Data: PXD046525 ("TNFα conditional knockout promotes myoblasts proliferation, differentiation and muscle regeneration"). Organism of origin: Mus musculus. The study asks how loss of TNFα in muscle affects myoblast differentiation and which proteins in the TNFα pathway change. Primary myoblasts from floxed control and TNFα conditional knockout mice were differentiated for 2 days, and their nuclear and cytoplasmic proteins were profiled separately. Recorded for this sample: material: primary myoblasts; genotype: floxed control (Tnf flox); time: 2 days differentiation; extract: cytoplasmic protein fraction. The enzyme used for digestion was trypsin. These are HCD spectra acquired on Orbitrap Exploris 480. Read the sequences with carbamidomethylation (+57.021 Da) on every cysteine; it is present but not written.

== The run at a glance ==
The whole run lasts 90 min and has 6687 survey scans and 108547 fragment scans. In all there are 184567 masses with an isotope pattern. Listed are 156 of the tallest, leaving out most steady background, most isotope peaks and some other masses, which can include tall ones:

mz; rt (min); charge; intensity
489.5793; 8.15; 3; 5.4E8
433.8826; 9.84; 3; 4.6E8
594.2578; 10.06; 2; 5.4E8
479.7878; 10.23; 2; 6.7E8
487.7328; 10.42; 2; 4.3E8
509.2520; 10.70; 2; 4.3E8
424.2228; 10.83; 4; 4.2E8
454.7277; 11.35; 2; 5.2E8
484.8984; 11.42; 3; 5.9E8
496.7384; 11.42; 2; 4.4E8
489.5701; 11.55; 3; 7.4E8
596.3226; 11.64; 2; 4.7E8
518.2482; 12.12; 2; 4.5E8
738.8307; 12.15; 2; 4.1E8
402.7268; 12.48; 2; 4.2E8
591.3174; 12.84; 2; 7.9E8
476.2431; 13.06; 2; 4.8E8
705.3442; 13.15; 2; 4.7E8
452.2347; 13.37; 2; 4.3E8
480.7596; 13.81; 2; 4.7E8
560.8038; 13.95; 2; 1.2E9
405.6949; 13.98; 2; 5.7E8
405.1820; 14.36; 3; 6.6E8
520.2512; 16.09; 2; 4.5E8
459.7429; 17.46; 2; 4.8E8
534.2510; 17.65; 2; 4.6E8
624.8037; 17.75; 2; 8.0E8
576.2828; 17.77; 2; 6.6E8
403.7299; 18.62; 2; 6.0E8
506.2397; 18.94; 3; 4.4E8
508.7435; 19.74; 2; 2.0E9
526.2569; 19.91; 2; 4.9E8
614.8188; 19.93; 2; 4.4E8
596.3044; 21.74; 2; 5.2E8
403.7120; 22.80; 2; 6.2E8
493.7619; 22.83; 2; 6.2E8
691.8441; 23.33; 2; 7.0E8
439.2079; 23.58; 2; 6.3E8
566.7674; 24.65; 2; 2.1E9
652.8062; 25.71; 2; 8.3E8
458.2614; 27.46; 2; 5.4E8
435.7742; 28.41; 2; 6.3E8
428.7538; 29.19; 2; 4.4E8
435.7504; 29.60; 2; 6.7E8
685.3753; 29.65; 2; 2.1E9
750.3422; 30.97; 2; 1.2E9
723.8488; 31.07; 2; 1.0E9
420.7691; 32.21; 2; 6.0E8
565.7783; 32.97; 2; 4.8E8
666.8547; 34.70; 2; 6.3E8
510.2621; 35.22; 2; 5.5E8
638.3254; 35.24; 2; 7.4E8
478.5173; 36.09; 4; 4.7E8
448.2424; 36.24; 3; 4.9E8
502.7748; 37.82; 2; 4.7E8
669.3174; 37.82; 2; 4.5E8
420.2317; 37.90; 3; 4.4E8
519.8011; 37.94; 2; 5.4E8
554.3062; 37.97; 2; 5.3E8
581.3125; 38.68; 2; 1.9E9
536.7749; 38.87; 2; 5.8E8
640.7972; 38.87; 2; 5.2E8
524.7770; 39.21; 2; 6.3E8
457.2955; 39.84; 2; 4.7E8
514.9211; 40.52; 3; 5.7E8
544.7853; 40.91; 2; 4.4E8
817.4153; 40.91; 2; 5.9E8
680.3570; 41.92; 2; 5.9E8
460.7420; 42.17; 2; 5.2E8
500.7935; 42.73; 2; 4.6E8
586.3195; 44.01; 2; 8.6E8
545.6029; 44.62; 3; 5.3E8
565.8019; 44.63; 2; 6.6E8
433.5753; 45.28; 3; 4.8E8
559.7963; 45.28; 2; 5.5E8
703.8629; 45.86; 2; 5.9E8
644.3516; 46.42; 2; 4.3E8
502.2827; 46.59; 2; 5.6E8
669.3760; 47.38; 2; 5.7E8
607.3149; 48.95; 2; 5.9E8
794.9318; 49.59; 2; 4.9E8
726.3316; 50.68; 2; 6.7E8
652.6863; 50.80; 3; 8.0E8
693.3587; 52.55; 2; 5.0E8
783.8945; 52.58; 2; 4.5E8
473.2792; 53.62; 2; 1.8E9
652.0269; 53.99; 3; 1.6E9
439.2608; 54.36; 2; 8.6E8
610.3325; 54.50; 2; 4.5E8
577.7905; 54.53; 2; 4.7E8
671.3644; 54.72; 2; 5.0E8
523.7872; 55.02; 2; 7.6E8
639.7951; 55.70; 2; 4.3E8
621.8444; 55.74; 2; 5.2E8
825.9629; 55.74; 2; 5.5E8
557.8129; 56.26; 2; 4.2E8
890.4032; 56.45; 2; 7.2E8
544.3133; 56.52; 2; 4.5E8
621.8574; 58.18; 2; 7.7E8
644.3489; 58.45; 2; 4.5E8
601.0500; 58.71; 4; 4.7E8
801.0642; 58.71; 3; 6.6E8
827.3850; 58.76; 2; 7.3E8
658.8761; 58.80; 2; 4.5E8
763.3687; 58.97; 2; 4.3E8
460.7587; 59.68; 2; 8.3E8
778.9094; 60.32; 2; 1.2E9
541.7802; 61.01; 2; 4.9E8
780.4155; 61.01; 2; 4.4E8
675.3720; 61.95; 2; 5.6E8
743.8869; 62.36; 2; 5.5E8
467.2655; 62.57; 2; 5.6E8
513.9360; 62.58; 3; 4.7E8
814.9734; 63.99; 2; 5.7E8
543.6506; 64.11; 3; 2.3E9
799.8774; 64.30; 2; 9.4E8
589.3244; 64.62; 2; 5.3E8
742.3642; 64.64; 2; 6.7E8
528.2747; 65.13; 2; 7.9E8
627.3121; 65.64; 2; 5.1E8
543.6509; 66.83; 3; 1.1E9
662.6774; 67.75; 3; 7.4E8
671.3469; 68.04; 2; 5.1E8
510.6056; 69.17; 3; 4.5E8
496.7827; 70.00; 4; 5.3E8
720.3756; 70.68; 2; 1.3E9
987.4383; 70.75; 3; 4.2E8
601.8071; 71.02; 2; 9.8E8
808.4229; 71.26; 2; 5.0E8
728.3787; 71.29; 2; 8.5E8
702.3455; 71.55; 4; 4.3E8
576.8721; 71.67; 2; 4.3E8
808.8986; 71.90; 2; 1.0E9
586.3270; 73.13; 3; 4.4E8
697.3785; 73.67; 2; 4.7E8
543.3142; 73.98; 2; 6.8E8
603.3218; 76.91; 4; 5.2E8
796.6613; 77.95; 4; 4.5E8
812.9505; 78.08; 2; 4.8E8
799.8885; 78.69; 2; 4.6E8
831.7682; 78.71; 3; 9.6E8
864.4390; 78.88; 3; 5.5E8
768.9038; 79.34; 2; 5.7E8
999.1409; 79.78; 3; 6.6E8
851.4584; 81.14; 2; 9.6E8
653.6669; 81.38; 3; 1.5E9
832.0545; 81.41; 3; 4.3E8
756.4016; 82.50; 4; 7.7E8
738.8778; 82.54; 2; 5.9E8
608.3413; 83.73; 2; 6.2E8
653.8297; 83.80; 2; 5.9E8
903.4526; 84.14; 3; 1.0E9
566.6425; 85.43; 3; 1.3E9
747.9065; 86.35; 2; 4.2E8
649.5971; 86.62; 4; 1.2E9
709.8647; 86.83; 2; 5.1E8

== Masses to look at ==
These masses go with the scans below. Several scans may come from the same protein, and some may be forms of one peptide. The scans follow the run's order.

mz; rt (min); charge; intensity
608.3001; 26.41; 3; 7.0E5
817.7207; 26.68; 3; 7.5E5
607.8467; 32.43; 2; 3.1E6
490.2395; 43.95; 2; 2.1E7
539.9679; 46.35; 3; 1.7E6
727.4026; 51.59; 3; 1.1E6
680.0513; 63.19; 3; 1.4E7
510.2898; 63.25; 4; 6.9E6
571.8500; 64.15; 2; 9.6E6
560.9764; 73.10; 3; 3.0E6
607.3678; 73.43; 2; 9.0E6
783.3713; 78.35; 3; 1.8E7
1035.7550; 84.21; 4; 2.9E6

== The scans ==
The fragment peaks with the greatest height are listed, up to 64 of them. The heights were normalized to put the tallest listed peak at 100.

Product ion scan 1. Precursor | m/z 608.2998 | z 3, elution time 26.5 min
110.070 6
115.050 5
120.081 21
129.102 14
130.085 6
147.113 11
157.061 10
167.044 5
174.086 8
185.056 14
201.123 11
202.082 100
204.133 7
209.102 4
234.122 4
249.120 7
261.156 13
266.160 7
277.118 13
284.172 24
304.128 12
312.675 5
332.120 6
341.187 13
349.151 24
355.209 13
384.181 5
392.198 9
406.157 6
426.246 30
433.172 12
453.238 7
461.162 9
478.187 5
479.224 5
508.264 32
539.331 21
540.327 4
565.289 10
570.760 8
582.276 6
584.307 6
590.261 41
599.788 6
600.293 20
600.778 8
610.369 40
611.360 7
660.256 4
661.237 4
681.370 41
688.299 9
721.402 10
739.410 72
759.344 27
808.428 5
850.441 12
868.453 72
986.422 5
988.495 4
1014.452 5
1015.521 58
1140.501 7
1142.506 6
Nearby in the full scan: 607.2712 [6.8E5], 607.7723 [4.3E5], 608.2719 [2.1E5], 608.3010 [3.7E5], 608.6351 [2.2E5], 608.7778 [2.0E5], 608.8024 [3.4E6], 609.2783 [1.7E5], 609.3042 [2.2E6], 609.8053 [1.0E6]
Best candidate: RTDWEAPTGQPSAPGPR
Confidence: 85%
Other candidates: other (15%)
Peak identities: 426.25 [y4], 584.31 [y6 +SA], 681.37 [y7 +P], 341.19 [y7(2+)], 688.30 [b5], 759.34 [b6 +A], 479.22 [b8(2+) +PT], 1014.45 [b9 +G], 1142.51 [b10 +Q]

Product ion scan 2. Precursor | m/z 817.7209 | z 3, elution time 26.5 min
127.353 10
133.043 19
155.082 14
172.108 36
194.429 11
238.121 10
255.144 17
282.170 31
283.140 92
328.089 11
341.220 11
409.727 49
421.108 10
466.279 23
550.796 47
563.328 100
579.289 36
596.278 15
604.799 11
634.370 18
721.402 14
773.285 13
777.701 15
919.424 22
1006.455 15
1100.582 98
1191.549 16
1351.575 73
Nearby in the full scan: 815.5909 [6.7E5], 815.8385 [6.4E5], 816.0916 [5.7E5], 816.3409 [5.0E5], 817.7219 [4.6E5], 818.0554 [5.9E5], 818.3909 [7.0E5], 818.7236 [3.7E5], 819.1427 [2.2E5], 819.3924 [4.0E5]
Best candidate: NVDHLPGGESQGCPGQPSAPPPPR
Confidence: 90%
Peak identities: 466.28 [y4], 563.33 [y5 +P], 282.17 [y5(2+)], 634.37 [y6 +A], 721.40 [y7 +S], 409.73 [y8(2+) +P], 1100.58 [y11 +PGQ], 550.80 [y11(2+)], 579.29 [b5], 919.42 [b9], 1006.46 [b10 +S], 1191.55 [b12 +QG], 596.28 [b12(2+)], 1351.58 [b13 +C], 255.14 [y2-NH3], 155.08 [internal PG], 283.14 [internal PGQ], 133.04 [imm(C(cam))]

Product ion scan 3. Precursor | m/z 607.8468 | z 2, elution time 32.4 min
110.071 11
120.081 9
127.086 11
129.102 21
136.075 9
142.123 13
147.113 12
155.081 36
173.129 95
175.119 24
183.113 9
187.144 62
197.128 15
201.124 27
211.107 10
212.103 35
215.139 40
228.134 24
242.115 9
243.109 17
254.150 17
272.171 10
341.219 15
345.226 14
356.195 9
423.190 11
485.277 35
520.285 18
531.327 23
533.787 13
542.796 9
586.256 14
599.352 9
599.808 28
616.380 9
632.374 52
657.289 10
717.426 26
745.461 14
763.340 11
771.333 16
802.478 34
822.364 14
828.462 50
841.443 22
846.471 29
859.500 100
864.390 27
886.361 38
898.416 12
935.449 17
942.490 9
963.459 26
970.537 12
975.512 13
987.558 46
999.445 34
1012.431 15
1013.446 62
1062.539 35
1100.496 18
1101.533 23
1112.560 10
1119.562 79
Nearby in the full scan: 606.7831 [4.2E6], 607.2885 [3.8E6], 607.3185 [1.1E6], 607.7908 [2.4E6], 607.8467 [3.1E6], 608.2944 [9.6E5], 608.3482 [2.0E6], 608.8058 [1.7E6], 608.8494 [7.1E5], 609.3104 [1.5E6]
Best candidate: INQGGLTSVAVR
Confidence: 99%
Peak identities: 175.12 [y1 +R], 345.23 [y3 +AV], 531.33 [y5 +SV], 632.37 [y6 +T], 745.46 [y7 +L], 802.48 [y8 +G], 859.50 [y9 +G], 987.56 [y10 +Q], 228.13 [b2 +IN], 356.20 [b3 +Q], 970.54 [y10-NH3], 485.28 [y10-H2O(2+)], 542.80 [y11-NH3(2+)], 211.11 [b2-NH3], 243.11 [internal QGG]

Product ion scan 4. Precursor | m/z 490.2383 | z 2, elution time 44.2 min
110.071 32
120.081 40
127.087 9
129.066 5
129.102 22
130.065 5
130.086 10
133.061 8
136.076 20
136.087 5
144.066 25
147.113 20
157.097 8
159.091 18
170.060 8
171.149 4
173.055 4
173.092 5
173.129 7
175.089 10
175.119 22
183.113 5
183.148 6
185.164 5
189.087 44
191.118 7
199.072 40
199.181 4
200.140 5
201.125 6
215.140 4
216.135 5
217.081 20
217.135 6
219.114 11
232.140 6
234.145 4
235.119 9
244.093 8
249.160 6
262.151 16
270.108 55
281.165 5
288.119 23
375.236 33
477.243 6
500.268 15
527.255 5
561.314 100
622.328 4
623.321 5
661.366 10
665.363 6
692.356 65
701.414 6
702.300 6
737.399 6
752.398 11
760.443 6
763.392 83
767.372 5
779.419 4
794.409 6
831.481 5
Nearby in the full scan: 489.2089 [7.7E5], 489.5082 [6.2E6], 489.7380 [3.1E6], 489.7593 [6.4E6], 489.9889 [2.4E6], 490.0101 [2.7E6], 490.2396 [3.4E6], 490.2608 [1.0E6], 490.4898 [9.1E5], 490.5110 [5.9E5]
Best candidate: DTAMWLSR
Confidence: 99%
Peak identities: 175.12 [y1 +R], 262.15 [y2 +S], 375.24 [y3 +L], 561.31 [y4 +W], 281.17 [y4(2+)], 692.36 [y5 +M], 763.39 [y6 +A], 217.08 [b2 +DT], 288.12 [b3 +A], 199.07 [b2-H2O], 270.11 [b3-H2O], 189.09 [a2], 173.09 [internal TA], 173.13 [internal LS-CO], 183.11 [internal LS-H2O], 201.13 [internal LS], 159.09 [imm(W)]

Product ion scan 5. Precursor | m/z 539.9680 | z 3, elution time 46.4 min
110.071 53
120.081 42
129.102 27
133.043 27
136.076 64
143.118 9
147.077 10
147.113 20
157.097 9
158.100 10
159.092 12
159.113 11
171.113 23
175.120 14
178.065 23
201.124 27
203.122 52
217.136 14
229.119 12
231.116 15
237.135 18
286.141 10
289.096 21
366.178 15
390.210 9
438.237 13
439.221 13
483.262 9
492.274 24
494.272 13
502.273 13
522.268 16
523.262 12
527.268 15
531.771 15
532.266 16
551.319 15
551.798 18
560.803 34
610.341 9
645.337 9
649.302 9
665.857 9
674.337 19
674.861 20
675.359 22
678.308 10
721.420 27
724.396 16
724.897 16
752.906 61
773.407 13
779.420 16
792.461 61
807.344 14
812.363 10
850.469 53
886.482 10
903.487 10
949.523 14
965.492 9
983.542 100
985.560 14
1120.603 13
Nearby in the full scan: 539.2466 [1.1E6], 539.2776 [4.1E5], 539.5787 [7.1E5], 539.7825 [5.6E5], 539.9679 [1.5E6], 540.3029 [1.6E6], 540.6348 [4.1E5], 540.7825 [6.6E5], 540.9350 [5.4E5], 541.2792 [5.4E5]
Best candidate: LGVEVHPLVFHTNR
Confidence: 99%
Peak identities: 175.12 [y1 +R], 390.21 [y3 +TN], 527.27 [y4 +H], 674.34 [y5 +F], 773.41 [y6 +V], 886.48 [y7 +L], 983.54 [y8 +P], 492.27 [y8(2+)], 1120.60 [y9 +H], 560.80 [y9(2+)], 610.34 [y10(2+) +V], 674.86 [y11(2+) +E], 724.40 [y12(2+) +V], 483.26 [y12(3+)], 752.91 [y13(2+) +G], 502.27 [y13(3+)], 171.11 [b2 +LG], 551.80 [y9-H2O(2+)], 665.86 [y11-H2O(2+)], 143.12 [a2], 286.14 [internal GVE], 366.18 [internal EVH], 110.07 [imm(H)], 120.08 [imm(F)], 675.36 [y11(2+) 13C], 724.90 [y12(2+) 13C]

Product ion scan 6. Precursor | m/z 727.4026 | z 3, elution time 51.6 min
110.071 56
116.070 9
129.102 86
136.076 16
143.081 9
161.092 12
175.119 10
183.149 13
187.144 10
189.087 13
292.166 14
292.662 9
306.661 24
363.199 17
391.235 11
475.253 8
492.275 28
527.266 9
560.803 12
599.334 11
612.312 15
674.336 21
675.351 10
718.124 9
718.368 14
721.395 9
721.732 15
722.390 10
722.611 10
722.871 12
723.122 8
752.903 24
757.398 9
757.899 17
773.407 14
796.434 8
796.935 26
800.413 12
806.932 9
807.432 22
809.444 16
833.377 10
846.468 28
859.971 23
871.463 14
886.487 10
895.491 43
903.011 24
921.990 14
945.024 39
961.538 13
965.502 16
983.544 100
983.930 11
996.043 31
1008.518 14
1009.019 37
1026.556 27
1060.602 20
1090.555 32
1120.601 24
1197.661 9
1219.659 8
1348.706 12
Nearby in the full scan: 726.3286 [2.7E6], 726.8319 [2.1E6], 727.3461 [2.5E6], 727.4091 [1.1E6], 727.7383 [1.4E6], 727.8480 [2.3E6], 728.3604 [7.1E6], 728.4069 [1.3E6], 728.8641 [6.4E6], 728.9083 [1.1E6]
Compared with scan 5, the neutral mass is about 562.30 Da heavier. Shared peaks include scan 5's y5, y6, y7, y8, y8(2+), y9, y9(2+) and y13(2+).
Best candidate: KYVATLGVEVHPLVFHTNR
Confidence: 99%
Peak identities: 175.12 [y1 +R], 527.27 [y4 +HTN], 674.34 [y5 +F], 773.41 [y6 +V], 886.49 [y7 +L], 983.54 [y8 +P], 492.28 [y8(2+)], 1120.60 [y9 +H], 560.80 [y9(2+)], 1219.66 [y10 +V], 1348.71 [y11 +E], 752.90 [y13(2+) +GV], 809.44 [y14(2+) +L], 859.97 [y15(2+) +T], 895.49 [y16(2+) +A], 945.02 [y17(2+) +V], 1026.56 [y18(2+) +Y], 292.17 [b2 +KY], 391.24 [b3 +V], 961.54 [b9], 1060.60 [b10 +V], 1197.66 [b11 +H], 599.33 [b11(2+)], 721.40 [p-H2O(3+)], 721.73 [p-NH3(3+)], 110.07 [imm(H)], 136.08 [imm(Y)]

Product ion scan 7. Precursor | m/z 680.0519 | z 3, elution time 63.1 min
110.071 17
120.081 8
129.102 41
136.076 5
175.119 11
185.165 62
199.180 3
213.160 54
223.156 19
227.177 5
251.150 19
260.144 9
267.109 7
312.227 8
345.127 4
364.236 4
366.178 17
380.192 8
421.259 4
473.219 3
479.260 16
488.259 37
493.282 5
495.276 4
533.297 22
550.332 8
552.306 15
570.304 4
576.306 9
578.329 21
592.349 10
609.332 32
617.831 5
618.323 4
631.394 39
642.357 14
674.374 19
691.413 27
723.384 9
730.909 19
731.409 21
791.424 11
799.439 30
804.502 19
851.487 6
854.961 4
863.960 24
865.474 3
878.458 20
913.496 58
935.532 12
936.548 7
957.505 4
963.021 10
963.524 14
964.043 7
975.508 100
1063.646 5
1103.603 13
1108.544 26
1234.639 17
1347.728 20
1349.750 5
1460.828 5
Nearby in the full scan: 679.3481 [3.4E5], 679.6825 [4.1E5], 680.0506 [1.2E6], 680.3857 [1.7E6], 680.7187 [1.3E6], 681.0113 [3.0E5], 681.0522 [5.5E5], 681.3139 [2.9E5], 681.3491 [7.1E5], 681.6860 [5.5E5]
Best candidate: IVVEHIIMKPSCPLFVR
Confidence: 99%
Peak identities: 175.12 [y1 +R], 421.26 [y3 +FV], 631.39 [y5 +PL], 791.42 [y6 +C], 878.46 [y7 +S], 975.51 [y8 +P], 488.26 [y8(2+)], 1103.60 [y9 +K], 552.31 [y9(2+)], 1234.64 [y10 +M], 617.83 [y10(2+)], 1347.73 [y11 +I], 674.37 [y11(2+)], 730.91 [y12(2+) +I], 799.44 [y13(2+) +H], 863.96 [y14(2+) +E], 576.31 [y14(3+)], 913.50 [y15(2+) +V], 609.33 [y15(3+)], 963.02 [y16(2+) +V], 642.36 [y16(3+)], 213.16 [b2 +IV], 312.23 [b3 +V], 578.33 [b5 +EH], 691.41 [b6 +I], 804.50 [b7 +I], 935.53 [b8 +M], 957.51 [y8-H2O], 854.96 [y14-H2O(2+)], 185.17 [a2], 550.33 [a5], 199.18 [internal II-CO], 223.16 [internal HI-CO], 227.18 [internal II], 251.15 [internal HI], 260.14 [internal MK], 267.11 [internal EH], 364.24 [internal HII], 366.18 [internal VEH], 380.19 [internal EHI], 473.22 [internal KPSC], 479.26 [internal VEHI], 495.28 [internal HIIM], 110.07 [imm(H)], 120.08 [imm(F)], 731.41 [y12(2+) 13C], 963.52 [y16(2+) 13C]

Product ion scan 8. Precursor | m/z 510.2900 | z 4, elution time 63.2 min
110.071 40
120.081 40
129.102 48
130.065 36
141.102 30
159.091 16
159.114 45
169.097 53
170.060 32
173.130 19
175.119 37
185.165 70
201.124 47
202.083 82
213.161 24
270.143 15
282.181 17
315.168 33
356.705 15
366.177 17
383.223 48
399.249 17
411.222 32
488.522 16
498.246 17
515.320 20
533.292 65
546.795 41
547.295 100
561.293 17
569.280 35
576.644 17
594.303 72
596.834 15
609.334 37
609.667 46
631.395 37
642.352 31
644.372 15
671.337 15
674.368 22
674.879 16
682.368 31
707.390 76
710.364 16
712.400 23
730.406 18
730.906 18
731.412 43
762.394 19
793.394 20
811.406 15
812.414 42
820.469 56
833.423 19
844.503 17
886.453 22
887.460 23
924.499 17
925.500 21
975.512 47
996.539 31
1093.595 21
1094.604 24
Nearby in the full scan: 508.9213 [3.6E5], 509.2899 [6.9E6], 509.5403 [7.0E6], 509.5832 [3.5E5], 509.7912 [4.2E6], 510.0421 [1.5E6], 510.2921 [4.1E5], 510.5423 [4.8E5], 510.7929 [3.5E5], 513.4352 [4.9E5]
Same neutral mass as scan 7, in a different charge state and at about the same time. Recurring here: that scan's b2, y1, y5, y8, y11(2+), y12(2+), y15(3+) and y16(3+).
Best candidate: IVVEHIIMKPSCPLFVR
Confidence: 99%
Peak identities: 175.12 [y1 +R], 631.40 [y5], 975.51 [y8 +PSC], 674.37 [y11(2+) +IMK], 730.91 [y12(2+) +I], 533.29 [y13(3+) +H], 609.33 [y15(3+) +VE], 642.35 [y16(3+) +V], 213.16 [b2 +IV], 185.17 [a2], 366.18 [internal VEH], 110.07 [imm(H)], 120.08 [imm(F)], 609.67 [y15(3+) 13C]

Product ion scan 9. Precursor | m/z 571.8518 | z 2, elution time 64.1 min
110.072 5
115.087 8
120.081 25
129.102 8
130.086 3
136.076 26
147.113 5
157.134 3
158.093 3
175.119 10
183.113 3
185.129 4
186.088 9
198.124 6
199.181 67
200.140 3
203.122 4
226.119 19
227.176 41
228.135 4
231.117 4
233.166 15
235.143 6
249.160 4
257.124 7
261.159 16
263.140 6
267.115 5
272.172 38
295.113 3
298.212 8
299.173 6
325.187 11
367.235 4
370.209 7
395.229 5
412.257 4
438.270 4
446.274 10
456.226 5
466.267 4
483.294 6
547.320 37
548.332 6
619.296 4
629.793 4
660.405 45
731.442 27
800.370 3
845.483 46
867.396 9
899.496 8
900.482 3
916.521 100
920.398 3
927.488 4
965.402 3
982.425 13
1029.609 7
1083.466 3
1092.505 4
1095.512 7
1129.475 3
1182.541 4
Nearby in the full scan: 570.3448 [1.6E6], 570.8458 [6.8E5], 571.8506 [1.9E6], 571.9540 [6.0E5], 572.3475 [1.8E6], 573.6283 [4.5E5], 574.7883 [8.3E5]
Best candidate: LLANALTSALR
Confidence: 99%
Peak identities: 175.12 [y1 +R], 446.27 [y4 +SAL], 547.32 [y5 +T], 660.41 [y6 +L], 731.44 [y7 +A], 845.48 [y8 +N], 916.52 [y9 +A], 1029.61 [y10 +L], 227.18 [b2 +LL], 298.21 [b3 +A], 412.26 [b4 +N], 483.29 [b5 +A], 158.09 [y1-NH3], 899.50 [y9-NH3], 395.23 [b4-NH3], 466.27 [b5-NH3], 199.18 [a2], 157.13 [internal LA-CO], 185.13 [internal LA], 186.09 [internal AN], 257.12 [internal ANA], 299.17 [internal LAN], 370.21 [internal LANA]

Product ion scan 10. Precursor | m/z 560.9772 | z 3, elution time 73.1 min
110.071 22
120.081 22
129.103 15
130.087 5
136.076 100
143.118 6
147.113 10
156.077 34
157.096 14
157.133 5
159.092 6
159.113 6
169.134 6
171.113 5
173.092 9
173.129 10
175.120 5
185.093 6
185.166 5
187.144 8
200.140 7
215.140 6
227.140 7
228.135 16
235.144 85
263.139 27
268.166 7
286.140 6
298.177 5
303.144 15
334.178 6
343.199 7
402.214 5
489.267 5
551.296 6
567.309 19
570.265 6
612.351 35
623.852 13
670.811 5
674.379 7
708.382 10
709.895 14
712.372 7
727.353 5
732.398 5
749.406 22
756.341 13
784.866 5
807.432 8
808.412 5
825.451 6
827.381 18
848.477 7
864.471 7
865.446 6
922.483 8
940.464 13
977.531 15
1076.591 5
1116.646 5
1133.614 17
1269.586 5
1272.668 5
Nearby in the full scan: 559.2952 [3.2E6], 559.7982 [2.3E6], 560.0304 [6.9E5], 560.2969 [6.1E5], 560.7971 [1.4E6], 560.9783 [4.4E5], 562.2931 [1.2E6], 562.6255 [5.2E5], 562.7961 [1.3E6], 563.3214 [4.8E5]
Best candidate: YVATLGVEVHPLVFH
Confidence: 99%
Peak identities: 156.08 [y1 +H], 303.14 [y2 +F], 402.21 [y3 +V], 612.35 [y5 +PL], 749.41 [y6 +H], 848.48 [y7 +V], 977.53 [y8 +E], 489.27 [y8(2+)], 1076.59 [y9 +V], 1133.61 [y10 +G], 567.31 [y10(2+)], 623.85 [y11(2+) +L], 674.38 [y12(2+) +T], 709.90 [y13(2+) +A], 263.14 [b2 +YV], 334.18 [b3 +A], 235.14 [a2], 129.10 [internal GV-CO], 143.12 [internal VA-CO], 157.10 [internal GV], 171.11 [internal VA], 173.09 [internal AT], 187.14 [internal TL-CO], 215.14 [internal TL], 286.14 [internal GVE], 343.20 [internal ATLG], 110.07 [imm(H)], 120.08 [imm(F)], 136.08 [imm(Y)]

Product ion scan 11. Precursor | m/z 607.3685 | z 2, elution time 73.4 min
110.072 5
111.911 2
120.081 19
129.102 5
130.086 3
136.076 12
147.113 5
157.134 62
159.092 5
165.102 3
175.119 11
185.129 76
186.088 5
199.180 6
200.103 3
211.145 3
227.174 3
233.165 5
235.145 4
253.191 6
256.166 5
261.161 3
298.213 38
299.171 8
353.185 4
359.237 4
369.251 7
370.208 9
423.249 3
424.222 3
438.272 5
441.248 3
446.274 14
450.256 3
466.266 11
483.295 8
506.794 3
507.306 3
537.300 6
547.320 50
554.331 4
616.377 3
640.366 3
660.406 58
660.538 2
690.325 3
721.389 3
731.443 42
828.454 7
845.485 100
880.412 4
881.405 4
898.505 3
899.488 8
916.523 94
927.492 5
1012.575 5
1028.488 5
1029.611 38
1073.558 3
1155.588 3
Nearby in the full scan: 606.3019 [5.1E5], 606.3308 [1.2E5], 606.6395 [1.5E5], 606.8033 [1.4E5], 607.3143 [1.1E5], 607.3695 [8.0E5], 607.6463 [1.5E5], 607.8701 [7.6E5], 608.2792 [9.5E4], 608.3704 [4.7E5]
Against scan 9, this peptide measures about 71.03 Da heavier. The peaks in common include that scan's y1, y4, y5, y6, y7, y8, y9 and y10. Shifted by that mass: that scan's b2 to 298.21 (b3 here), b3 to 369.25 (b4 here), b4 to 483.30 (b5 here), b5 to 554.33 (b6 here).
Best candidate: ALLANALTSALR
Confidence: 99%
Peak identities: 175.12 [y1 +R], 359.24 [y3 +AL], 446.27 [y4 +S], 547.32 [y5 +T], 660.41 [y6 +L], 731.44 [y7 +A], 845.49 [y8 +N], 423.25 [y8(2+)], 916.52 [y9 +A], 1029.61 [y10 +L], 185.13 [b2 +AL], 298.21 [b3 +L], 369.25 [b4 +A], 483.30 [b5 +N], 554.33 [b6 +A], 828.45 [y8-NH3], 898.51 [y9-H2O], 450.26 [y9-NH3(2+)], 1012.58 [y10-NH3], 506.79 [y10-NH3(2+)], 466.27 [b5-NH3], 537.30 [b6-NH3], 157.13 [a2], 186.09 [internal AN], 199.18 [internal LL-CO], 227.17 [internal LL], 299.17 [internal LAN], 370.21 [internal LANA]

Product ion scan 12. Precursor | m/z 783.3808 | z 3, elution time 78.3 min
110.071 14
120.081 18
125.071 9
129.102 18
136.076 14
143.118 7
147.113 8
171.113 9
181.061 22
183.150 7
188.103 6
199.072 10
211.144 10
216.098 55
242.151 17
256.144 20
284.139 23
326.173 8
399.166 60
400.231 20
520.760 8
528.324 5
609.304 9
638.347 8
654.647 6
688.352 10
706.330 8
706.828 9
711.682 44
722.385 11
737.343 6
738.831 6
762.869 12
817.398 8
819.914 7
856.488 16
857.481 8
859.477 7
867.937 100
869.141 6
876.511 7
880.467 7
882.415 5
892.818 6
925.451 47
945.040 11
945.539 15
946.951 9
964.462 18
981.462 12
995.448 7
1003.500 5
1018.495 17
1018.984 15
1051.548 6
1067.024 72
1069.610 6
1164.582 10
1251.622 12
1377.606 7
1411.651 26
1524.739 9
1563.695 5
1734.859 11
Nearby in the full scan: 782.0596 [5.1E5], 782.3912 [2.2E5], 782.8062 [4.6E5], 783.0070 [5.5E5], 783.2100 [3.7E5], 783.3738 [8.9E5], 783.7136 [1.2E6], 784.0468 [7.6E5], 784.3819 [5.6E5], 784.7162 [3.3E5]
Best candidate: SQPWDPLICSSIFECKPQR
Confidence: 99%
Peak identities: 400.23 [y3 +PQR], 528.32 [y4 +K], 688.35 [y5 +C], 817.40 [y6 +E], 964.46 [y7 +F], 1164.58 [y9 +SI], 1251.62 [y10 +S], 1411.65 [y11 +C], 706.33 [y11(2+)], 1524.74 [y12 +I], 762.87 [y12(2+)], 1734.86 [y14 +PL], 867.94 [y14(2+)], 925.45 [y15(2+) +D], 1018.50 [y16(2+) +W], 1067.02 [y17(2+) +P], 711.68 [y17(3+)], 216.10 [b2 +SQ], 199.07 [b2-NH3], 188.10 [a2], 183.15 [internal PL-CO], 211.14 [internal PL], 256.14 [internal PW-CO], 284.14 [internal PW], 326.17 [internal DPL], 399.17 [internal PWD], 609.30 [internal PWDPL], 722.39 [internal PWDPLI], 120.08 [imm(F)], 706.83 [y11(2+) 13C]

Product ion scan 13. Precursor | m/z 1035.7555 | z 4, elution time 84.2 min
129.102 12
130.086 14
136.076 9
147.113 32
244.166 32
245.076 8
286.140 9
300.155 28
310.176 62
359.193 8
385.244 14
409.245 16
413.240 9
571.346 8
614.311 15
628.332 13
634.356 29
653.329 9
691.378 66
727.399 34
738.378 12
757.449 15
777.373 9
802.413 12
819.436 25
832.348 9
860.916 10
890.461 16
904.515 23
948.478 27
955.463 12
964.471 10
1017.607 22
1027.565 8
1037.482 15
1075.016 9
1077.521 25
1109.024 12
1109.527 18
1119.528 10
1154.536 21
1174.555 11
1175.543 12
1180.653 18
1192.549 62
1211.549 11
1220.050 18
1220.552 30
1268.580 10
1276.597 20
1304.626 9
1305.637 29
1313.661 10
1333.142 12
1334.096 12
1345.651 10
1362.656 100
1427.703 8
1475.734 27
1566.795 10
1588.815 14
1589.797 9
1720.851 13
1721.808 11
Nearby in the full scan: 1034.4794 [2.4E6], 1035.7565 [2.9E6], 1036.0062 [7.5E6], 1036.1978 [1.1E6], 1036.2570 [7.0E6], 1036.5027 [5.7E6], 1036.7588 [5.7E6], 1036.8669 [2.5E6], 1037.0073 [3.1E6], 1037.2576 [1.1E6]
Best candidate: IADISQVYTQNAEMRPLGCCMILIGIDEEQGPQVYK
Confidence: 99%
Peak identities: 147.11 [y1 +K], 310.18 [y2 +Y], 409.25 [y3 +V], 634.36 [y5 +PQ], 691.38 [y6 +G], 819.44 [y7 +Q], 948.48 [y8 +E], 1077.52 [y9 +E], 1192.55 [y10 +D], 1305.64 [y11 +I], 1362.66 [y12 +G], 1475.73 [y13 +I], 738.38 [y13(2+)], 1588.82 [y14 +L], 300.16 [b3 +IAD], 413.24 [b4 +I], 628.33 [b6 +SQ], 727.40 [b7 +V], 890.46 [b8 +Y], 860.92 [b15(2+)], 1154.54 [b20(2+)], 1220.05 [b21(2+) +M], 1276.60 [b22(2+) +I], 1333.14 [b23(2+) +L], 129.10 [y1-H2O], 130.09 [y1-NH3], 802.41 [y7-NH3], 385.24 [a4], 245.08 [internal DE], 286.14 [internal GID], 136.08 [imm(Y)], 1220.55 [b21(2+) 13C]

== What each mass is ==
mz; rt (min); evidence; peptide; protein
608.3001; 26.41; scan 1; RTDWEAPTGQPSAPGPR; Tbc1d1
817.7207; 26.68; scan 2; NVDHLPGGESQGCPGQPSAPPPPR; Tbc1d1
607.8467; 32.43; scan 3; INQGGLTSVAVR; Psma6
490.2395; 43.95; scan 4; DTAMWLSR; Tmem33
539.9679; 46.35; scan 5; LGVEVHPLVFHTNR; Ran
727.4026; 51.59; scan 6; KYVATLGVEVHPLVFHTNR; Ran
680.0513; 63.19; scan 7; IVVEHIIMKPSCPLFVR; Tmem33
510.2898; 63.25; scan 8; IVVEHIIMKPSCPLFVR; Tmem33
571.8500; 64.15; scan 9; LLANALTSALR; Tmem33
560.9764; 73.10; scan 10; YVATLGVEVHPLVFH; Ran
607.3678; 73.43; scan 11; ALLANALTSALR; Tmem33
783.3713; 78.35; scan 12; SQPWDPLICSSIFECKPQR; Tbc1d1
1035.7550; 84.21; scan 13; IADISQVYTQNAEMRPLGCCMILIGIDEEQGPQVYK; Psma6

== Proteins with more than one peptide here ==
- Scans 1, 2 and 12: 3 peptides of TBC1 domain family member 1 (Tbc1d1, Q60949). These scans cover residues 82-100, 208-224 and 631-654 of its 1255 residues.
- Scans 3 and 13: 2 peptides of Proteasome subunit alpha type-6 (Psma6, Q9QUM9). These scans cover residues 32-43 and 118-153 of its 246 residues.
- Scans 4, 7, 8, 9 and 11: 4 peptides of Transmembrane protein 33 (Tmem33, Q9CR67). These scans cover residues 24-31, 58-69 and 213-229 of its 247 residues.
- Scans 5, 6 and 10: 3 peptides of GTP-binding nuclear protein Ran (Ran, P62827). These scans cover residues 38-56 of its 216 residues.